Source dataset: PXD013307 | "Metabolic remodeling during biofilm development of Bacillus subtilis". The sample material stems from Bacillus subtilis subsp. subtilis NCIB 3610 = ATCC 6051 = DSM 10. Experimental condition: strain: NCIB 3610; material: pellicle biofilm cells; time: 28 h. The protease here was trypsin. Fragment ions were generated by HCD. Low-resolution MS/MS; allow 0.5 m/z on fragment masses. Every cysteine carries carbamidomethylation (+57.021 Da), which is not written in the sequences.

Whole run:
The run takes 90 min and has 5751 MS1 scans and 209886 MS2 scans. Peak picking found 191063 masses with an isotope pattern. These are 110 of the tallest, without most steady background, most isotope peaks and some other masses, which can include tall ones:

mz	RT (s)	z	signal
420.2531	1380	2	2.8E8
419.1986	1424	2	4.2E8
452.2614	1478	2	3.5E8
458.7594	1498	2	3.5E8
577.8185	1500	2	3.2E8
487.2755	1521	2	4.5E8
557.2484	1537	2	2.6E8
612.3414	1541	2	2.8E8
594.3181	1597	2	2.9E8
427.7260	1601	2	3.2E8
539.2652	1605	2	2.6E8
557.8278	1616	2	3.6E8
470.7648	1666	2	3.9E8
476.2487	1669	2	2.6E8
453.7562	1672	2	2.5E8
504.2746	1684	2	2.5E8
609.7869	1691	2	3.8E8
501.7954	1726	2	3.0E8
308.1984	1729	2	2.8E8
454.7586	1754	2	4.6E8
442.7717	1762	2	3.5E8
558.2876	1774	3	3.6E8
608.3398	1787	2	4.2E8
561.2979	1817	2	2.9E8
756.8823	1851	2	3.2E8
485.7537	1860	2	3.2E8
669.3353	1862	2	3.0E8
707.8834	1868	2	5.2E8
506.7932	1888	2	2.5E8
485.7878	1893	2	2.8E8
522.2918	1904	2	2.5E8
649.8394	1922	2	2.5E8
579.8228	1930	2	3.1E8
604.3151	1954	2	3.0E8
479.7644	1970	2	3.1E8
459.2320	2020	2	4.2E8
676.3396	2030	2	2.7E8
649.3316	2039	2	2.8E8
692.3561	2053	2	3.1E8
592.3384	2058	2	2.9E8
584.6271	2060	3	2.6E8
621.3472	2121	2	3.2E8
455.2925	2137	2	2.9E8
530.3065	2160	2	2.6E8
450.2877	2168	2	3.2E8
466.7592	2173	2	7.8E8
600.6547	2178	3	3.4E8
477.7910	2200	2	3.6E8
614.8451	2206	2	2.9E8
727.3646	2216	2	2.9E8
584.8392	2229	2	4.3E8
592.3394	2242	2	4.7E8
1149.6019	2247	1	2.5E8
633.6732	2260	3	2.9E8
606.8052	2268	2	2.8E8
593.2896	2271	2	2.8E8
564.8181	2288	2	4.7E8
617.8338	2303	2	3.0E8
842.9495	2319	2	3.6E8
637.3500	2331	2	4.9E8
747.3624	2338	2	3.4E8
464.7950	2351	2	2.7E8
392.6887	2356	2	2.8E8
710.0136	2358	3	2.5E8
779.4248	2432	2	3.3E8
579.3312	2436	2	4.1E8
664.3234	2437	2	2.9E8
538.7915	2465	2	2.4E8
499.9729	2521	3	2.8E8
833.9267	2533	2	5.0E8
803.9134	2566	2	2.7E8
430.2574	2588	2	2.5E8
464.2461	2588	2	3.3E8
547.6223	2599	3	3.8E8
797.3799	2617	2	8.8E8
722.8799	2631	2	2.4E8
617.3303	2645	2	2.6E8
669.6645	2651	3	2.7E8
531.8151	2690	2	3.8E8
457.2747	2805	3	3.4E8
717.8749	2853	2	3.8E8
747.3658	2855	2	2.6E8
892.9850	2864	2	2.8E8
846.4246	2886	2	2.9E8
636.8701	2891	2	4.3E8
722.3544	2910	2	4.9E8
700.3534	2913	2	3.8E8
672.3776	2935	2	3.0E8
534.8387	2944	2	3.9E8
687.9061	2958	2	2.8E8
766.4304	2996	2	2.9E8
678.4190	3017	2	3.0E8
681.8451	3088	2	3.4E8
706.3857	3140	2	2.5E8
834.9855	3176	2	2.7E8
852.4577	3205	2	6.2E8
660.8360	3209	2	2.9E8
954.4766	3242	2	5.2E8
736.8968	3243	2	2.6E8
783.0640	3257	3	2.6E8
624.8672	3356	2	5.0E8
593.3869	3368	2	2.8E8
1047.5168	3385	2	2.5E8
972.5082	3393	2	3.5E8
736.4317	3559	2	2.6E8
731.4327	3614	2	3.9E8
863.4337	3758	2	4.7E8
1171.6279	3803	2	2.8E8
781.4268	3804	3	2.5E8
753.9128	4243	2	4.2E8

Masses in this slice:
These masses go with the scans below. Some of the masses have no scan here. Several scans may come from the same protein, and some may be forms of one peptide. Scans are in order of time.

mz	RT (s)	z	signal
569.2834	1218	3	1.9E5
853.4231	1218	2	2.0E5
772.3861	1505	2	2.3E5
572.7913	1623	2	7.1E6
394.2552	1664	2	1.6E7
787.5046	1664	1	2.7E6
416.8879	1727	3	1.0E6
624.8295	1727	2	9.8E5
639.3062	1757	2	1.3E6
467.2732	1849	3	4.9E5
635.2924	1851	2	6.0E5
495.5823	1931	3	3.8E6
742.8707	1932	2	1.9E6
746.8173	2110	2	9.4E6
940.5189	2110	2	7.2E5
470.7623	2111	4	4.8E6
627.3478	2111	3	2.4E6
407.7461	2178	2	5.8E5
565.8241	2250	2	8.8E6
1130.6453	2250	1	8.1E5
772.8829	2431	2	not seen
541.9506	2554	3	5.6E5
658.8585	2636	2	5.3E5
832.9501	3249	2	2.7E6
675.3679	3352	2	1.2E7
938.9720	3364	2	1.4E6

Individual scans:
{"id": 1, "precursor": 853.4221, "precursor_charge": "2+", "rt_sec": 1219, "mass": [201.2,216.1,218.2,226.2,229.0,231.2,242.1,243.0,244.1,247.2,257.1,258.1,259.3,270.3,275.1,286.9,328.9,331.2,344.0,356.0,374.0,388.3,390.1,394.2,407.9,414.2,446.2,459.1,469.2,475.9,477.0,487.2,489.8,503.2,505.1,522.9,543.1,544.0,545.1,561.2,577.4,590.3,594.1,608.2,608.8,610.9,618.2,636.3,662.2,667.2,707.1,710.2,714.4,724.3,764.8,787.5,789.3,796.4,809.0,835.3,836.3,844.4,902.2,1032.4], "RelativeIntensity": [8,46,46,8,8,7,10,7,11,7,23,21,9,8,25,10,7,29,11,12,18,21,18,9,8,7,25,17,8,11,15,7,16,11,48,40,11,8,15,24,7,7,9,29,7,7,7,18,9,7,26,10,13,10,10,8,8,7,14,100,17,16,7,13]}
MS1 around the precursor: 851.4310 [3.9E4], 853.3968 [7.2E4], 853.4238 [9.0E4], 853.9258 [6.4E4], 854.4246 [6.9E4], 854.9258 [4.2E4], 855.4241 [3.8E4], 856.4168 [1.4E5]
Explained peaks:
  216.1 b2+
  275.1 y2+
  257.1 y2-H2O+
  388.3 y3+
  374.0 b4+
  459.1 a5+
  844.4 precursor-H2O++
  356.0 b4-H2O+
  503.2 y4+
  286.9 b3+
  469.2 b5-H2O+
  270.3 b3-NH3+
  618.2 y5+
  487.2 b5+
  796.4 y14++
Peptide: NTASLSTERQDDIQK
Probability correct: 0.99

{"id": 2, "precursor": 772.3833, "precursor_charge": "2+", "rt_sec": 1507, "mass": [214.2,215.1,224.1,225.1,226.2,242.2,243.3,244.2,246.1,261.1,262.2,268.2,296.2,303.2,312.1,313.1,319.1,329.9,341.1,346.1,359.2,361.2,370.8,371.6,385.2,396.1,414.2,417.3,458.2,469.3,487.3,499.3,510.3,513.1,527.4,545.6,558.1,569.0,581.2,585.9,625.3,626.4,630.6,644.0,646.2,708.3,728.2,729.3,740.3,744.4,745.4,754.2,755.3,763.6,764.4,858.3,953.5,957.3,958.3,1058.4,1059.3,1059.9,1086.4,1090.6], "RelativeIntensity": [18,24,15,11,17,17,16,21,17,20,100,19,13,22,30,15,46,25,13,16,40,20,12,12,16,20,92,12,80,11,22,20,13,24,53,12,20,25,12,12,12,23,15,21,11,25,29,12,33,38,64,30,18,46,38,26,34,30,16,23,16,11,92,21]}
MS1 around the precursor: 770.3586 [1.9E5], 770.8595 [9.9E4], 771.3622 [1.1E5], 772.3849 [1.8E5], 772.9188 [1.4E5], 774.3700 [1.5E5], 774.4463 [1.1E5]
Explained peaks:
  262.2 y2+
  1086.4 b9+
  458.2 y4+
  745.4 b6+
  763.6 precursor-H2O++
  957.3 b8+
  728.2 b6-NH3+
  858.3 b7+
  244.2 b2+
  361.2 y3+
  226.2 b2-H2O+
  958.3 b8+ isotope
  729.3 b6-NH3+ isotope
Peptide: ENRTEDIVEPVDK
Probability correct: 0.99

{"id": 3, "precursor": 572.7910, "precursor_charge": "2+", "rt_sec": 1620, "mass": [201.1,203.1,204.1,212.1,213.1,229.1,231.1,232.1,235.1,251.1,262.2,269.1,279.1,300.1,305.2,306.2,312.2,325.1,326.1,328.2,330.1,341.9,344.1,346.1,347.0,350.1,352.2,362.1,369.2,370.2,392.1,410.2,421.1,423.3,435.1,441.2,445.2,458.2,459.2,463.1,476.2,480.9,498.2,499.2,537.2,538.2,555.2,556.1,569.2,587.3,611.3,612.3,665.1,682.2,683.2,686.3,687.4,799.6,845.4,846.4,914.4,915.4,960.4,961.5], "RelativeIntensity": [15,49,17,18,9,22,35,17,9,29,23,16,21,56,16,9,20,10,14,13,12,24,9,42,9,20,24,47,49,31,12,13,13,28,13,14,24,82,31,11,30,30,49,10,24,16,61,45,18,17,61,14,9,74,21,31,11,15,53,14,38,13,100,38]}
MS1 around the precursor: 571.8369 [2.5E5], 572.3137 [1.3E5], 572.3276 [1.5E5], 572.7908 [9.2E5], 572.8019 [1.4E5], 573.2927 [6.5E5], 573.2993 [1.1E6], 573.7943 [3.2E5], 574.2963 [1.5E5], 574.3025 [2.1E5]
Compared with scan 2, the neutral mass is about 399.18 Da lighter. Recurring here: that scan's y2+ and y4+. Shifted by that mass: that scan's b6+ to 346.1 (b3+ here).
Explained peaks:
  458.2 y4+
  203.1 a2+
  346.1 b3+
  914.4 y8+
  231.1 b2+
  686.3 y6+
  262.2 y2+
  569.2 y5-H2O+
  587.3 y5+
  799.6 y7+
  441.2 b4-H2O+ or y4-NH3+
  915.4 y8+ isotope
  328.2 b3-H2O+
  687.4 y6+ isotope
  344.1 y3-NH3+ or y6++
Peptide: TEDIVEPVDK
Probability correct: 0.99

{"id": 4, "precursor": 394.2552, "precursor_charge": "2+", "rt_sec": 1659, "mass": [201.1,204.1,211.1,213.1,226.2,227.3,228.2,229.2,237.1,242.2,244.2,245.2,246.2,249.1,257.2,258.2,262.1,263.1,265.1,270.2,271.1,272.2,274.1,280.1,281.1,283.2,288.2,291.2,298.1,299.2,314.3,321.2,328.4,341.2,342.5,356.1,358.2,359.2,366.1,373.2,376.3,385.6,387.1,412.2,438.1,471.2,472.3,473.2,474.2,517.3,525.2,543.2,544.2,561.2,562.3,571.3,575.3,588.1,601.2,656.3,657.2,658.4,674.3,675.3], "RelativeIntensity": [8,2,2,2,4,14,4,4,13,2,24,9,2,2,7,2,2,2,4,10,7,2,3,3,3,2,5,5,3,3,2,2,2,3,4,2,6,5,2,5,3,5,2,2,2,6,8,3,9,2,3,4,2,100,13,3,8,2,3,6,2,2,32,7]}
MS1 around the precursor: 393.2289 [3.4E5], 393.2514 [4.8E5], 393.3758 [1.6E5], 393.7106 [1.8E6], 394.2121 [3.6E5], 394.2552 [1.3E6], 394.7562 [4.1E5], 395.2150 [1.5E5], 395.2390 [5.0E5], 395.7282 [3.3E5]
Explained peaks:
  561.2 y5+
  674.3 y6+
  227.3 b2+
  562.3 y5+ isotope
  474.2 y4+
  675.3 y6+ isotope
  373.2 y3+
  543.2 y5-H2O+
  274.1 y2+
  314.3 b3+
Peptide: ILSTVVR
Probability correct: 0.85

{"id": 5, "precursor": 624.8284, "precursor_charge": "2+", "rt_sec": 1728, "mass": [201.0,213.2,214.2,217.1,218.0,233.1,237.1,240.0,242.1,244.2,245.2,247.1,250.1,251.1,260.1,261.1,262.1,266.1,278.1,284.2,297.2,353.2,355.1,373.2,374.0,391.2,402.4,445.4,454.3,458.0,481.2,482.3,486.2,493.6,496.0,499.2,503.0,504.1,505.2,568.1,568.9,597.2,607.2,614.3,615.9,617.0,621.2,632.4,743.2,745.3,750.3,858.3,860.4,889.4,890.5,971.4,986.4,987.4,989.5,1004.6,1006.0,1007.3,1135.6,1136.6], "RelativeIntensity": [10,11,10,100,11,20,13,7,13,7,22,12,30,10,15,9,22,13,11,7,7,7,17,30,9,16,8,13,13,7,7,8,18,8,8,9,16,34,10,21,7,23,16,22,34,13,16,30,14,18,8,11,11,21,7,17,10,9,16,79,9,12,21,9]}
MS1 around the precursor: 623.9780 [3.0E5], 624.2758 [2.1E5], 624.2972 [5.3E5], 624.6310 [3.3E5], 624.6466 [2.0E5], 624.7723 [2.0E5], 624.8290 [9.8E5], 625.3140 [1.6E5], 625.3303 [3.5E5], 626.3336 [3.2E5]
Explained peaks:
  217.1 a2+
  1004.6 y9+
  615.9 precursor-H2O++
  504.1 y4+ or b5+
  632.4 y5+
  262.1 y2+
  245.2 b2+
  889.4 y8+
  1135.6 y10+
  486.2 b5-H2O+ or y4-H2O+
  745.3 b7+ or y6+
  503.0 y9++
  391.2 y3+
  445.4 y8++
  858.3 b8+
  1136.6 y10+ isotope
  890.5 y8+ isotope
  244.2 y2-H2O+
Peptide: IMDGSIKLEDK
Probability correct: 0.99

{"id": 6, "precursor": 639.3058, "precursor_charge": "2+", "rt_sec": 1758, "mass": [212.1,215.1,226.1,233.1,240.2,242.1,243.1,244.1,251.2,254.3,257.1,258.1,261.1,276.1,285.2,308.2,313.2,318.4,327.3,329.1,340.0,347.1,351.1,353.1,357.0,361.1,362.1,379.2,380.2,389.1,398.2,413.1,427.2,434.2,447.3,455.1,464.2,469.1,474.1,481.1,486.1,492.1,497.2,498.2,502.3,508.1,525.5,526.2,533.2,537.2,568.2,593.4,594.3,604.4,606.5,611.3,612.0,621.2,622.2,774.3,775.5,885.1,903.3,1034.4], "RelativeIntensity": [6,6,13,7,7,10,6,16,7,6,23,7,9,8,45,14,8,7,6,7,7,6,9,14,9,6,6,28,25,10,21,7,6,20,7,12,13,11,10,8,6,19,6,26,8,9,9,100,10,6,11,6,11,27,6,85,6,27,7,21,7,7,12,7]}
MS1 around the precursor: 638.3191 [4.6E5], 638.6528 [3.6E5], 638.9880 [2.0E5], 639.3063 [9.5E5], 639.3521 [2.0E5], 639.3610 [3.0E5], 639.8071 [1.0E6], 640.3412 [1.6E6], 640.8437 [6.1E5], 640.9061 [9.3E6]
Explained peaks:
  604.4 y6+
  774.3 y8+
  434.2 y4+
  244.1 b2+
  226.1 b2-H2O+
  903.3 y9+
  533.2 y5+
  357.0 b3-H2O+
  276.1 y2+
  775.5 y8+ isotope
  1034.4 y10+
  329.1 y3-H2O+
  486.1 b4-H2O+
Peptide: ENMEGIAVSAEK
Probability correct: 0.99

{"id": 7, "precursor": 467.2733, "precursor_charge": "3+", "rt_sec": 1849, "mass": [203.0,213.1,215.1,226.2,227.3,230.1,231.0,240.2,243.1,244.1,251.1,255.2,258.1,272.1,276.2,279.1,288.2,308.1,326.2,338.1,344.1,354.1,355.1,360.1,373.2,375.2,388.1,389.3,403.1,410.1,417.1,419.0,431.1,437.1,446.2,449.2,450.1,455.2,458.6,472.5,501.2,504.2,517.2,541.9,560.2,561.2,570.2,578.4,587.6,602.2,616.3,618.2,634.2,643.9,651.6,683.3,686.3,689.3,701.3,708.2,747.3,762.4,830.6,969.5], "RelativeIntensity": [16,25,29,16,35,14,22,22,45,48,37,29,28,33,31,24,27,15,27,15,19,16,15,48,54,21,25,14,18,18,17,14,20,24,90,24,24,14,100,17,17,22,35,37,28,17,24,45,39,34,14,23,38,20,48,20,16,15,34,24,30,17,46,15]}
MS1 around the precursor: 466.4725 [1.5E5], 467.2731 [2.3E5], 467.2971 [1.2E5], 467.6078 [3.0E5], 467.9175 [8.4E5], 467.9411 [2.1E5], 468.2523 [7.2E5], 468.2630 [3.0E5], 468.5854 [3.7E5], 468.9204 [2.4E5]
Explained peaks:
  373.2 y3+
  830.6 y7+
  587.6 y10++
  251.1 y4++
  227.3 b2+
  602.2 y5+
  701.3 y6+
  276.2 y2+
  258.1 y2-H2O+
  570.2 b5+
  643.9 y11++
  472.5 y8++
  501.2 y4+
  338.1 b3-H2O+
Peptide: IIETLEVTKPEK
Probability correct: 0.99

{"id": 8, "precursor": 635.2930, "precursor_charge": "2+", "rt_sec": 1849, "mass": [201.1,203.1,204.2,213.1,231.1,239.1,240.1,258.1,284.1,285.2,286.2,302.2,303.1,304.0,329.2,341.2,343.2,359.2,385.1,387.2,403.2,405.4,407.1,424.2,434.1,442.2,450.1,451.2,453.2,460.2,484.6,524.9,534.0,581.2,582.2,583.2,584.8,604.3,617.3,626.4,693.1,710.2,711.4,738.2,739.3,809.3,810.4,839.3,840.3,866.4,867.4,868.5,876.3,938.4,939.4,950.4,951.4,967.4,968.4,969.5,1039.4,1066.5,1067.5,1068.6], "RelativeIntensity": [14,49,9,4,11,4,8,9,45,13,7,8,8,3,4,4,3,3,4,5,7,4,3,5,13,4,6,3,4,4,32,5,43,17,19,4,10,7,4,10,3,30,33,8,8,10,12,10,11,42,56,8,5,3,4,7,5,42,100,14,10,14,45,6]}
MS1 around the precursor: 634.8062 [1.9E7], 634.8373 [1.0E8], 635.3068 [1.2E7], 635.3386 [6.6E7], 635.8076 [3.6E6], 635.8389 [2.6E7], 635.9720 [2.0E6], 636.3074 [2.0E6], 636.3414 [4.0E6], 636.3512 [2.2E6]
Explained peaks:
  967.4 y8+
  711.4 y6+
  484.6 y8++
  1066.5 b8+
  434.1 y4+
  626.4 precursor-H2O++
  839.3 y7+
  303.1 b2+
  950.4 y8-NH3+
  403.2 a3+
  951.4 b7+
Peptide: [Acetyl]-M[Oxidation]IKQNYDDGK
Probability correct: 0.65

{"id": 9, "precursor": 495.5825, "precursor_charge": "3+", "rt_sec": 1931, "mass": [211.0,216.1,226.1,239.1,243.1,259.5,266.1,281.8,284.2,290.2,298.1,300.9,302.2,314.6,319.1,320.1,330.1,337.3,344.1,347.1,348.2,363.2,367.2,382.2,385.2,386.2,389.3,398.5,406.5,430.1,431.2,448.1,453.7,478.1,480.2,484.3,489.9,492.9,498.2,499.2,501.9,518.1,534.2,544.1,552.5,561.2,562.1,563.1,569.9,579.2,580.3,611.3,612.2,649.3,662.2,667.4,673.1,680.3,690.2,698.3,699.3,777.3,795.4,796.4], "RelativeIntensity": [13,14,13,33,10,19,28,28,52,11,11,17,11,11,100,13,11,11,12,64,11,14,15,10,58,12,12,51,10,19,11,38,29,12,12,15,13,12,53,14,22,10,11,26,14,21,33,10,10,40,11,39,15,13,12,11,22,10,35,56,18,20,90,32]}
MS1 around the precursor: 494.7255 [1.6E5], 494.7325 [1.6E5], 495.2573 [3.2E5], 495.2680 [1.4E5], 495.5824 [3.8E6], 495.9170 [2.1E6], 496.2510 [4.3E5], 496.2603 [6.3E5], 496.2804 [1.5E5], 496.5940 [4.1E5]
Explained peaks:
  319.1 a2+
  795.4 y7+
  347.1 b2+
  385.2 y3+
  698.3 y6+
  498.2 y4+
  284.2 y2+
  398.5 y7++
  611.3 y5+
  448.1 b3+
  690.2 b5+
  562.1 b4+
  796.4 y7+ isotope
  266.1 y2-H2O+ or y7+++
  544.1 b4-H2O+
  673.1 b5-NH3+
  430.1 b3-H2O+
  699.3 y6+ isotope
  612.2 y5+ isotope
  367.2 y3-H2O+
  499.2 y4+ isotope
  480.2 y4-H2O+
  386.2 y3+ isotope
  534.2 a4+
  569.9 y10++
  563.1 b4+ isotope
Peptide: CWTNQPSLLTHK
Probability correct: 0.99

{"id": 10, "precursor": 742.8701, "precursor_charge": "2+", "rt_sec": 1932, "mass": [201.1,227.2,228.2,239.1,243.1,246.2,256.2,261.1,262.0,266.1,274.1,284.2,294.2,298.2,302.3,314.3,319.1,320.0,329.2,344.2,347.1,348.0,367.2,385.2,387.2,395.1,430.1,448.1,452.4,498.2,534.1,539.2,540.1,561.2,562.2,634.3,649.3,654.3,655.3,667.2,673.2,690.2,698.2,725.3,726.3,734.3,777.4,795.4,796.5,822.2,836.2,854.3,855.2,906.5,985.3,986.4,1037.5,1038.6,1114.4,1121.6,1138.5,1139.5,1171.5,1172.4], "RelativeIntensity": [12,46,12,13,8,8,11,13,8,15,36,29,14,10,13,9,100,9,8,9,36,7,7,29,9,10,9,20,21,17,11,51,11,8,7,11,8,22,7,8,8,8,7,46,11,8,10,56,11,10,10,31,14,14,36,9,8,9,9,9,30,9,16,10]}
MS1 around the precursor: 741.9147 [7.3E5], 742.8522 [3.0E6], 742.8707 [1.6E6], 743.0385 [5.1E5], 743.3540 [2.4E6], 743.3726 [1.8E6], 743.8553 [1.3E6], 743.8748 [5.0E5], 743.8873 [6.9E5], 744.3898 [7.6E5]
Same neutral mass as scan 9, in a different charge state and at about the same time. The peaks in common include that scan's b2+, b3+, b5+, y2+, y3+, y4+, y6+ and y7+.
Explained peaks:
  319.1 a2+
  795.4 y7+
  347.1 b2+
  1138.5 y10+
  385.2 y3+
  284.2 y2+
  448.1 b3+
  498.2 y4+
  266.1 y2-H2O+
  906.5 y8-NH3+
  796.5 y7+ isotope
  534.1 a4+
  777.4 y7-H2O+
  1121.6 y10-NH3+
  1139.5 y10+ isotope
  430.1 b3-H2O+
  1037.5 y9+
  690.2 b5+
  673.2 b5-NH3+
  329.2 b2-H2O+
  698.2 y6+
  367.2 y3-H2O+
Peptide: CWTNQPSLLTHK
Probability correct: 0.99

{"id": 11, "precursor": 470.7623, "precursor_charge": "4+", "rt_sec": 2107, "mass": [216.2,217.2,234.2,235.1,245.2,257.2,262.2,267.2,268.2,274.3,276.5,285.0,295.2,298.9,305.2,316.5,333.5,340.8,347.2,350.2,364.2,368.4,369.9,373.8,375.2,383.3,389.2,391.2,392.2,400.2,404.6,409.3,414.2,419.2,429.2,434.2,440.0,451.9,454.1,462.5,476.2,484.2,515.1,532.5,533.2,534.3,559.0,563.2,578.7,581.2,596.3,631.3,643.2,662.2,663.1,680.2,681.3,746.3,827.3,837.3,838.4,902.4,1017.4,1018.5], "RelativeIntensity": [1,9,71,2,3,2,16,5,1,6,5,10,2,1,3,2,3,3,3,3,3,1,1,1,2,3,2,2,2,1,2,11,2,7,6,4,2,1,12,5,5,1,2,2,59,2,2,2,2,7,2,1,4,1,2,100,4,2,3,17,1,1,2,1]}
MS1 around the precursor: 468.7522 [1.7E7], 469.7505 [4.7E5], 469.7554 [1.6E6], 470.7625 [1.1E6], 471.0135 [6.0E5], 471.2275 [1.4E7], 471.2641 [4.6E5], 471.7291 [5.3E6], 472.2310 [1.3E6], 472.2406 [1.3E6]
Explained peaks:
  234.2 y2+
  217.2 y2-NH3+
  1017.4 y9+
  1018.5 y9+ isotope
Peptide: KKEPIPAVDGVDFHISK
Probability correct: 0.99

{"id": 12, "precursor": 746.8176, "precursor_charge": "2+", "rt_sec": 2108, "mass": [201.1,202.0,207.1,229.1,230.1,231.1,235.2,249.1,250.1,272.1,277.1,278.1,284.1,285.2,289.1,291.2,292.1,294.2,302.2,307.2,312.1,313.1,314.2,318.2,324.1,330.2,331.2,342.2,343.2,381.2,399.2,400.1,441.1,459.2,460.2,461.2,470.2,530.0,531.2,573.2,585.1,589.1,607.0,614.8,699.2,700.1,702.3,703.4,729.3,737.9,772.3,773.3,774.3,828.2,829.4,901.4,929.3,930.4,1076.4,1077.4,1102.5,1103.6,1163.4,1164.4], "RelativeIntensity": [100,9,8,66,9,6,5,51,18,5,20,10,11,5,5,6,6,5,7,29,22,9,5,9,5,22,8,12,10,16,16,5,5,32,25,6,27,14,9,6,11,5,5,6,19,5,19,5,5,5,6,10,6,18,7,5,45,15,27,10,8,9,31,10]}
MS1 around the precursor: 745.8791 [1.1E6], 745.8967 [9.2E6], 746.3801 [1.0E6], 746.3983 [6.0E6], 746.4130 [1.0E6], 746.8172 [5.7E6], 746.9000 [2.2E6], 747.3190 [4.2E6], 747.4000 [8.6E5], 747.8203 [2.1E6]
Explained peaks:
  201.1 a2+
  229.1 b2+
  929.3 y7+
  1163.4 y9+
  307.2 y2+
  1076.4 y8+
  470.2 y3+
  312.1 b3-H2O+
  330.2 b3+
  699.2 y5+
  828.2 y6+
  399.2 b4-H2O+
  930.4 y7+ isotope
  585.1 y4+
  1164.4 y9+ isotope
  1077.4 y8+ isotope
  302.2 a3+
  829.4 y6+ isotope
  573.2 y9-H2O++
  737.9 precursor-H2O++
  400.1 b4-H2O+ isotope
  700.1 y5+ isotope
  289.1 y2-H2O+
Peptide: DLTSFTENDYCK
Probability correct: 0.99

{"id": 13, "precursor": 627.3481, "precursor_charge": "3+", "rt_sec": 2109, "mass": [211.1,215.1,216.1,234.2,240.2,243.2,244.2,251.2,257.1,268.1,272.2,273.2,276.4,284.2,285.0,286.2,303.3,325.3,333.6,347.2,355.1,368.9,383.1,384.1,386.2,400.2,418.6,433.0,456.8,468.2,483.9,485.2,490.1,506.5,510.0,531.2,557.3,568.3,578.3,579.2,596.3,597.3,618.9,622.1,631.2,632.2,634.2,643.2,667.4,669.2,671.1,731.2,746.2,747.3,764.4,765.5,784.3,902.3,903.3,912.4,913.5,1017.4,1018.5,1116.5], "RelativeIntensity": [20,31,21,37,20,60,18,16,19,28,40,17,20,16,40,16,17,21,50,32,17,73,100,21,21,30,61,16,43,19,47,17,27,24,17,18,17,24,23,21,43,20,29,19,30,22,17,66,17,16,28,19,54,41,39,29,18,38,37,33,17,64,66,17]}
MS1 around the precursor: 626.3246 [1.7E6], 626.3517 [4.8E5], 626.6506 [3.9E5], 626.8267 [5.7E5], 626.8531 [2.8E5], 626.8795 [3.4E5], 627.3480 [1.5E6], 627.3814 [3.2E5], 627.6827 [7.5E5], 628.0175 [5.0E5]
Explained peaks:
  643.2 y12++
  1017.4 y9+
  746.2 y6+
  483.9 y4+
  596.3 b5+
  764.4 b7+
  902.3 y8+
  234.2 y2+
  347.2 y3+
  631.2 y5+
  490.1 b9++
  568.3 b11++ or a5+
  578.3 b5-H2O+
  386.2 b3+
  597.3 b5+ isotope
  257.1 b2+
  1116.5 y10+
Peptide: KKEPIPAVDGVDFHISK
Probability correct: 0.99

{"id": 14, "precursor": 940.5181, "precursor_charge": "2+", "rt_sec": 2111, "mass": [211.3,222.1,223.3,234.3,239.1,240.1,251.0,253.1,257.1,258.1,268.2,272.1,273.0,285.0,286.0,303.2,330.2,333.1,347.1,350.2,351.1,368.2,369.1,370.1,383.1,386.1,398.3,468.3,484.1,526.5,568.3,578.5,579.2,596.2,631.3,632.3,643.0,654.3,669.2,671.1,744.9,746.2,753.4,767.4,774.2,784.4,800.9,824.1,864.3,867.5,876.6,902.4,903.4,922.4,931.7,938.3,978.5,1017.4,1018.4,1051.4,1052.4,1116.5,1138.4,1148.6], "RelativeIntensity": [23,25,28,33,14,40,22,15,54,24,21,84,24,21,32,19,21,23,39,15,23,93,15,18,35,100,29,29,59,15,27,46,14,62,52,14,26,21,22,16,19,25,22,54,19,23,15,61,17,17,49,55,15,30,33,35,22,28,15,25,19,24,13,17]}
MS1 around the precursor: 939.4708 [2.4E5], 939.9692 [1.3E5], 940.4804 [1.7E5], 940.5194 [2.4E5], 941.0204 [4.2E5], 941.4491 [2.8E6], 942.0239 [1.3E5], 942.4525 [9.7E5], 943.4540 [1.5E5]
Same neutral mass as scan 13, at another charge and at about the same time. Shared peaks include that scan's y3+, y4+, y5+, y6+, y8+, y9+, y10+ and y12++.
Explained peaks:
  386.1 b3+
  368.2 b3-H2O+
  596.2 b5+
  824.1 b15++
  484.1 y4+
  902.4 y8+
  257.1 b2+
  767.4 b14++
  631.3 y5+
  876.6 y16++
  240.1 b2-NH3+
  347.1 y3+
  234.3 y2+
  931.7 precursor-H2O++
  1017.4 y9+
  568.3 a5+
  643.0 y12++
  746.2 y6+
  1116.5 y10+
  978.5 b9+
  867.5 b16++ or y16-H2O++
  903.4 y8+ isotope
  1018.4 y9+ isotope
  239.1 b2-H2O+
  632.3 y5+ isotope
  579.2 b5-NH3+
Peptide: KKEPIPAVDGVDFHISK
Probability correct: 0.99

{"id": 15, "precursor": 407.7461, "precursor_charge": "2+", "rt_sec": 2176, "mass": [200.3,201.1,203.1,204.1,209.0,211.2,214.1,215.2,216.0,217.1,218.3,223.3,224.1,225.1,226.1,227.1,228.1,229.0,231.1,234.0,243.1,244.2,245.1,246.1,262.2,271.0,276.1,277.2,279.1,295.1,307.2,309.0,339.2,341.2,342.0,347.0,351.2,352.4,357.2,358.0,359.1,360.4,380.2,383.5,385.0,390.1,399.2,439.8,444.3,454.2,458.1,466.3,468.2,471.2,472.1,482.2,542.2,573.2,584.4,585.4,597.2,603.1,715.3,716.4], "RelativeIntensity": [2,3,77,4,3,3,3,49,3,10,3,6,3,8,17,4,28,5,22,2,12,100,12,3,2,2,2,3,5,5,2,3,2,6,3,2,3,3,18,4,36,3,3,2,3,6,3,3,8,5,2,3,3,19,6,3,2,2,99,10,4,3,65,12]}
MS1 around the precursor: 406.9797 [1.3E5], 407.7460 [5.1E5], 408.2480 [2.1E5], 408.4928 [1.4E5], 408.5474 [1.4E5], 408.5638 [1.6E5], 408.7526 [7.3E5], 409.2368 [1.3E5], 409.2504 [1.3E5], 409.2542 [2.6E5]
Explained peaks:
  244.2 y2+
  584.4 y5+
  203.1 a2+
  715.3 y6+
  231.1 b2+
  471.2 y4+
  357.2 y3+
  226.1 y2-H2O+
  716.4 y6+ isotope
  585.4 y5+ isotope
  472.1 y4+ isotope
  358.0 y3+ isotope
  458.1 b4+
  339.2 y3-H2O+
Peptide: VMINLPK
Probability correct: 0.98

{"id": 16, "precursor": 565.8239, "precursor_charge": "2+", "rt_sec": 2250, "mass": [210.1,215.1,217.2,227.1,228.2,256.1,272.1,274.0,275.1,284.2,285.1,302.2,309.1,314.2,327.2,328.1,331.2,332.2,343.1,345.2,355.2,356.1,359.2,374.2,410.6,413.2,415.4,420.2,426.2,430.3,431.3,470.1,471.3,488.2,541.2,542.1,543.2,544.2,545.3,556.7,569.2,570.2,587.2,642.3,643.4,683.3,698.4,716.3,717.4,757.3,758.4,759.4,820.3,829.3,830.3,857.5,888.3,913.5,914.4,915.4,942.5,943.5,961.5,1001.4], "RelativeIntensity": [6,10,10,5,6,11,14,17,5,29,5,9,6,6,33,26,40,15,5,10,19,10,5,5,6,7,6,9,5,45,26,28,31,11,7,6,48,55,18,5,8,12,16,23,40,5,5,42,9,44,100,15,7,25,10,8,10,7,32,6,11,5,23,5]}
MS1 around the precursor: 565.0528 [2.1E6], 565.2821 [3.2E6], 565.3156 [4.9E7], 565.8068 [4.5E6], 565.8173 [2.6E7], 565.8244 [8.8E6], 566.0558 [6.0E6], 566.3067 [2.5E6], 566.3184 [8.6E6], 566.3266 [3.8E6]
Explained peaks:
  544.2 b5+
  757.3 b7+
  716.3 y6+
  643.4 b6+
  470.1 y4-H2O+
  829.3 y7+
  545.3 b5+ isotope
  274.0 a3+
  587.2 y5+
  570.2 y5-NH3+
  488.2 y4+
  942.5 y8+
  830.3 y7+ isotope
  302.2 b3+
  717.4 y6+ isotope
  374.2 y3+
  943.5 y8+ isotope
  698.4 y6-H2O+
Peptide: STLLEVNNLK
Probability correct: 0.99

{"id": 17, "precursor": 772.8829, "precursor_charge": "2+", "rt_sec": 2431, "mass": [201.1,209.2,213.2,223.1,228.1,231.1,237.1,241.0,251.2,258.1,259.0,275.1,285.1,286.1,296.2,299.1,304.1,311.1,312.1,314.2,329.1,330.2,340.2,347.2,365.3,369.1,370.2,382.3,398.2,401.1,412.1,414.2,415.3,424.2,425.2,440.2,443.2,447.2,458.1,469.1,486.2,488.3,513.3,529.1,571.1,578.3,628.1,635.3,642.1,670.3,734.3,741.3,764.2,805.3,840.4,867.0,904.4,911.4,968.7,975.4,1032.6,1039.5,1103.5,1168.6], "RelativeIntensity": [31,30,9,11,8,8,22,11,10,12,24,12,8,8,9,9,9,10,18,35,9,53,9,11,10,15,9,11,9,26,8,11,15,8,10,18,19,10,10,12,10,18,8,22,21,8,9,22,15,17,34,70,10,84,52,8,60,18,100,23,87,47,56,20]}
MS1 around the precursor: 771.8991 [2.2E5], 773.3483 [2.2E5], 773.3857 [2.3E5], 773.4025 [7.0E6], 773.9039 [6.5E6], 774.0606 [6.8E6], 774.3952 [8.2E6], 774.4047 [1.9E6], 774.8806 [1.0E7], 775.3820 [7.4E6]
Explained peaks:
  209.2 a2+
  237.1 b2+
  347.2 b3-H2O+
  447.2 y4+
  764.2 precursor-H2O++
  365.3 b3+
  424.2 a4+
  578.3 y5+
Peptide: HVQSLLGTMMGQDK
Probability correct: 0.90

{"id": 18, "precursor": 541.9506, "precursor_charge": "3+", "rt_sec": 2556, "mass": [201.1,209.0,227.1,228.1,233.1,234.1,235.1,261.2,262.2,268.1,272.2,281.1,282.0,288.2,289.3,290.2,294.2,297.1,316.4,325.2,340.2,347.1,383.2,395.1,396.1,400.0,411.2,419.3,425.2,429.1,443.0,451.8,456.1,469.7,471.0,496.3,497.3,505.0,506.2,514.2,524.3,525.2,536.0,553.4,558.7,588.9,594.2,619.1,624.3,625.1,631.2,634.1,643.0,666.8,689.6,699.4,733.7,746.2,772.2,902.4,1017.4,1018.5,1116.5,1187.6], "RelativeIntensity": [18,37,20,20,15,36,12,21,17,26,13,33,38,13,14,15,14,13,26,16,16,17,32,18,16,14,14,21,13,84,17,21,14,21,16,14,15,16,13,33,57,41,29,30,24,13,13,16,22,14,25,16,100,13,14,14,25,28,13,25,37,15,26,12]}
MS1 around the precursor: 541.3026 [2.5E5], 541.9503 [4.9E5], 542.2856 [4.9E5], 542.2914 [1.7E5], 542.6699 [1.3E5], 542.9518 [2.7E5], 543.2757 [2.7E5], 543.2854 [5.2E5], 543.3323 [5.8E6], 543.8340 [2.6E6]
Against scan 14, this peptide measures about 256.19 Da lighter. The peaks in common include that scan's y2+, y3+, y5+, y6+, y8+, y9+, y10+ and y12++.
Explained peaks:
  643.0 y12++
  429.1 y12+++
  209.0 b2-H2O+
  1017.4 y9+
  234.1 y2+
  536.0 precursor-H2O+++
  746.2 y6+
  1116.5 y10+
  316.4 y5++
  631.2 y5+
  902.4 y8+
  558.7 y10++
  451.8 y8++
  227.1 b2+
  347.1 y3+
  497.3 b10++
  1018.5 y9+ isotope
  699.4 y13++
  594.2 y11++
  1187.6 y11+
Peptide: EPIPAVDGVDFHISK
Probability correct: 0.99

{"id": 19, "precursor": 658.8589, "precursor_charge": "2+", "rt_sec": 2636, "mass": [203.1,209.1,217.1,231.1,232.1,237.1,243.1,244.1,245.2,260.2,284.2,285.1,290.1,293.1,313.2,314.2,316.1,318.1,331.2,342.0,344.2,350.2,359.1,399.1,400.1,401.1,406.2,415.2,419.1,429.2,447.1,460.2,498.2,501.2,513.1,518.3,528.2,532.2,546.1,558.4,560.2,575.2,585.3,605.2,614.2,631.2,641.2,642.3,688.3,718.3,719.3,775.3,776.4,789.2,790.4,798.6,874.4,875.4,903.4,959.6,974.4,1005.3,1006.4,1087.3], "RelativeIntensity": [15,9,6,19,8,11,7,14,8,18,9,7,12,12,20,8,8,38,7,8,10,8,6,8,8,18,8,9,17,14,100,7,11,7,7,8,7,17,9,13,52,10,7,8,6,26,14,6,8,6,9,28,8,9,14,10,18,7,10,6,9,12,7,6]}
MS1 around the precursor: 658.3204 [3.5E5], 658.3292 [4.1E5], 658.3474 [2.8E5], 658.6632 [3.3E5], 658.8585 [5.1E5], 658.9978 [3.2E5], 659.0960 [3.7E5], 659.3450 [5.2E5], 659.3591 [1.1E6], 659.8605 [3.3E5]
Explained peaks:
  231.1 b2+
  203.1 a2+
  244.1 y2+
  344.2 b3+
  415.2 b4+
  789.2 y7+
  605.2 y5+
  316.1 a3+
  518.3 y4+
  501.2 y4-NH3+
  528.2 b5+
  959.6 b9+
  718.3 y6+
Peptide: VMIAIALSCNPK
Probability correct: 0.90

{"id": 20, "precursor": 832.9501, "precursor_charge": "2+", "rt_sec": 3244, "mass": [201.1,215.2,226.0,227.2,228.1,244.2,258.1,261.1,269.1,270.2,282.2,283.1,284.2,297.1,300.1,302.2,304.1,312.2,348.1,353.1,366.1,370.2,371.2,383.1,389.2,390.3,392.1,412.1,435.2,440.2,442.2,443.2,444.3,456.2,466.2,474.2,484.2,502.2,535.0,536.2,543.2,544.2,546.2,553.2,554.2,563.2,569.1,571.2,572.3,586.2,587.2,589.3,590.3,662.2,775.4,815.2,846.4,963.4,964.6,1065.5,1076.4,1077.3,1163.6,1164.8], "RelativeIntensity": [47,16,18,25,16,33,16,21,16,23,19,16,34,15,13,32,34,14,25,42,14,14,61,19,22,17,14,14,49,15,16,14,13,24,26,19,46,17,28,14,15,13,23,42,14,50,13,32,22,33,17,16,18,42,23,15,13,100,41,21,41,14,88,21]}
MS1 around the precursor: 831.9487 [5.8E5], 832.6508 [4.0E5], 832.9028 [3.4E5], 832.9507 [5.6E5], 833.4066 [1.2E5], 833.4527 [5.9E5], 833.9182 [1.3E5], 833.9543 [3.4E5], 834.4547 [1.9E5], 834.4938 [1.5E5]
Explained peaks:
  963.4 y10+
  1163.6 y12+
  371.2 b4-H2O+
  563.2 y6+
  435.2 y5+
  201.1 b2+
  484.2 b5-H2O+
  662.2 y7+
  964.6 y10+ isotope
  1076.4 y11+
  284.2 b3-H2O+
  571.2 b6-H2O+
  302.2 b3+
  348.1 y4+
  775.4 y8+
  546.2 y6-NH3+
  389.2 b4+
  1164.8 y12+ isotope
  261.1 y3+
  474.2 a5+
  502.2 b5+
  589.3 b6+
  1077.3 y11+ isotope
Peptide: SITSLSIMGLVQSSGGK
Probability correct: 0.99

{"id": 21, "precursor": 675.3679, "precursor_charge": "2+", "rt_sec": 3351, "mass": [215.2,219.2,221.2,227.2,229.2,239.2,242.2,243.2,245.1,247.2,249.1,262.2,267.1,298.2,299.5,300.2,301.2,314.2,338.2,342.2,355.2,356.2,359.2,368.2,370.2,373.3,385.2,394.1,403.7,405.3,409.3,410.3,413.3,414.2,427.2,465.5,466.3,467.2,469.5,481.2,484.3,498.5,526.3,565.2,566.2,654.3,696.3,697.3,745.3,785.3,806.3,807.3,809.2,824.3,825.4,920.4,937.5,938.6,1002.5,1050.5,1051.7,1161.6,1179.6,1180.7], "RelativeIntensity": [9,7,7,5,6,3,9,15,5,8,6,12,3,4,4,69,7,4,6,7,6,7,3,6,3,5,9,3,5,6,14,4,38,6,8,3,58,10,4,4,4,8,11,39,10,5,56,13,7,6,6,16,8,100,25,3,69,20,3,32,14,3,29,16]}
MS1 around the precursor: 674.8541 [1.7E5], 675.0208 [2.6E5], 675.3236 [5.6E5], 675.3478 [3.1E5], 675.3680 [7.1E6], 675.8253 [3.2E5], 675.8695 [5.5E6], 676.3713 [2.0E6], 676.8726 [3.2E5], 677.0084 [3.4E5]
Explained peaks:
  824.3 y7+
  300.2 b3+
  937.5 y8+
  466.3 y4+
  696.3 y6+
  565.2 y5+
  413.3 b4+
  1050.5 y9+
  1179.6 y10+
  825.4 y7+ isotope
  938.6 y8+ isotope
  1180.7 y10+ isotope
  807.3 y7-NH3+
  409.3 y3+
  1051.7 y9+ isotope
  697.3 y6+ isotope
  262.2 y2+
  526.3 b5+
  566.2 y5+ isotope
  467.2 y4+ isotope
  385.2 a4+
  806.3 y7-H2O+
  785.3 b7+
  414.2 b4+ isotope
  245.1 y2-NH3+
  654.3 b6+
  410.3 y3+ isotope
  1161.6 y10-H2O+
Peptide: AVELLQMVGFSR
Probability correct: 0.99

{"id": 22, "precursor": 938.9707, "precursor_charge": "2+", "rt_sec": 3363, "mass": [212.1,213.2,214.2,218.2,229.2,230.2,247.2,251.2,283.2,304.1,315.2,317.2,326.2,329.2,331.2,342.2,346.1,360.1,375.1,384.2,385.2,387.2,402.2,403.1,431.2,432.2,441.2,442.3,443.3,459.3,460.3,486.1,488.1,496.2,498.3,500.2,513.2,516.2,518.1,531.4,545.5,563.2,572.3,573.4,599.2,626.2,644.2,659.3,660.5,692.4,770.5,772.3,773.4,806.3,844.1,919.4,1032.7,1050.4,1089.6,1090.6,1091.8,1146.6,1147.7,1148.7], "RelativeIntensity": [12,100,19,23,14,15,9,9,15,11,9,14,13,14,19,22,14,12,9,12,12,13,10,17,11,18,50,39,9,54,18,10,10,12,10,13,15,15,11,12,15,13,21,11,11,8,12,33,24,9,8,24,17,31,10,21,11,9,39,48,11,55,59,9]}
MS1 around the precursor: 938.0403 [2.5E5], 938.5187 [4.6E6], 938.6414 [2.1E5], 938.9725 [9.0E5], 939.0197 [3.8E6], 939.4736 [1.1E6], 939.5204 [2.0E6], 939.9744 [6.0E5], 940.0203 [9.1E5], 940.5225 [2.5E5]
Explained peaks:
  1146.6 y10+
  806.3 y7+
  919.4 y8+
  432.2 y4+
  513.2 b5-H2O+
  283.2 b3-H2O+
  317.2 y3+
  563.2 y5+
  385.2 b4-NH3+
  531.4 b5+
  644.2 b6+
  384.2 b4-H2O+
  1032.7 y9+
  402.2 b4+
  692.4 y6+
  626.2 b6-H2O+
Peptide: ATQTELSNLINEMDGIK
Probability correct: 0.99

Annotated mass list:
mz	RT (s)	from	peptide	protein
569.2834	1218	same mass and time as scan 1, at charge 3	NTASLSTERQDDIQK	fliF
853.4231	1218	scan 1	NTASLSTERQDDIQK	fliF
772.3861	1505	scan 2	ENRTEDIVEPVDK	fliF
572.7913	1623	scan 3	TEDIVEPVDK	fliF
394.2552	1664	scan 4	ILSTVVR	fliF
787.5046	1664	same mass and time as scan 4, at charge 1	ILSTVVR	fliF
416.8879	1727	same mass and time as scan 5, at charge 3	IMDGSIKLEDK	appD
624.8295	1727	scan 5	IMDGSIKLEDK	appD
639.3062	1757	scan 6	ENMEGIAVSAEK	fliF
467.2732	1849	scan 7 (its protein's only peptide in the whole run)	IIETLEVTKPEK	ykzE (rests on one peptide)
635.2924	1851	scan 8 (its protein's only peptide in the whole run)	[Acetyl]-M[Oxidation]IKQNYDDGK (uncertain)	Phosphoadenosine phosphosulfate reductase family protein (A0AC61YZ28), if the peptide is right (rests on one peptide)
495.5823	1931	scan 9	CWTNQPSLLTHK	appD
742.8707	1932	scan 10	CWTNQPSLLTHK	appD
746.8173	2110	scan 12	DLTSFTENDYCK	appD
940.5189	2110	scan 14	KKEPIPAVDGVDFHISK	appD
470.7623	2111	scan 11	KKEPIPAVDGVDFHISK	appD
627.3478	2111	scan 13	KKEPIPAVDGVDFHISK	appD
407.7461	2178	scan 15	VMINLPK	fliF
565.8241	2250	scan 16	STLLEVNNLK	appD
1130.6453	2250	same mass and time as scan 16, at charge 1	STLLEVNNLK	appD
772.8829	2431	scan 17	HVQSLLGTMMGQDK	fliF
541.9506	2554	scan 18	EPIPAVDGVDFHISK	appD
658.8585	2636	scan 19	VMIAIALSCNPK	appD
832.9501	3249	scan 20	SITSLSIMGLVQSSGGK	appD
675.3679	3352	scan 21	AVELLQMVGFSR	appD
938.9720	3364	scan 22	ATQTELSNLINEMDGIK	fliF

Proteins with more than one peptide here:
- Scans 1, 2, 3, 4, 6, 15, 17 and 22: 8 peptides of Flagellar M-ring protein (fliF, P23447). These scans cover residues 135-151, 155-161, 252-265, 279-303 and 382-403 of its 536 residues.
- Scans 5, 9, 10, 11, 12, 13, 14, 16, 18, 19, 20 and 21: 9 peptides of Oligopeptide transport ATP-binding protein AppD (appD, P42064). These scans cover residues 2-11, 17-33, 48-87, 133-144, 164-175 and 299-310 of its 328 residues.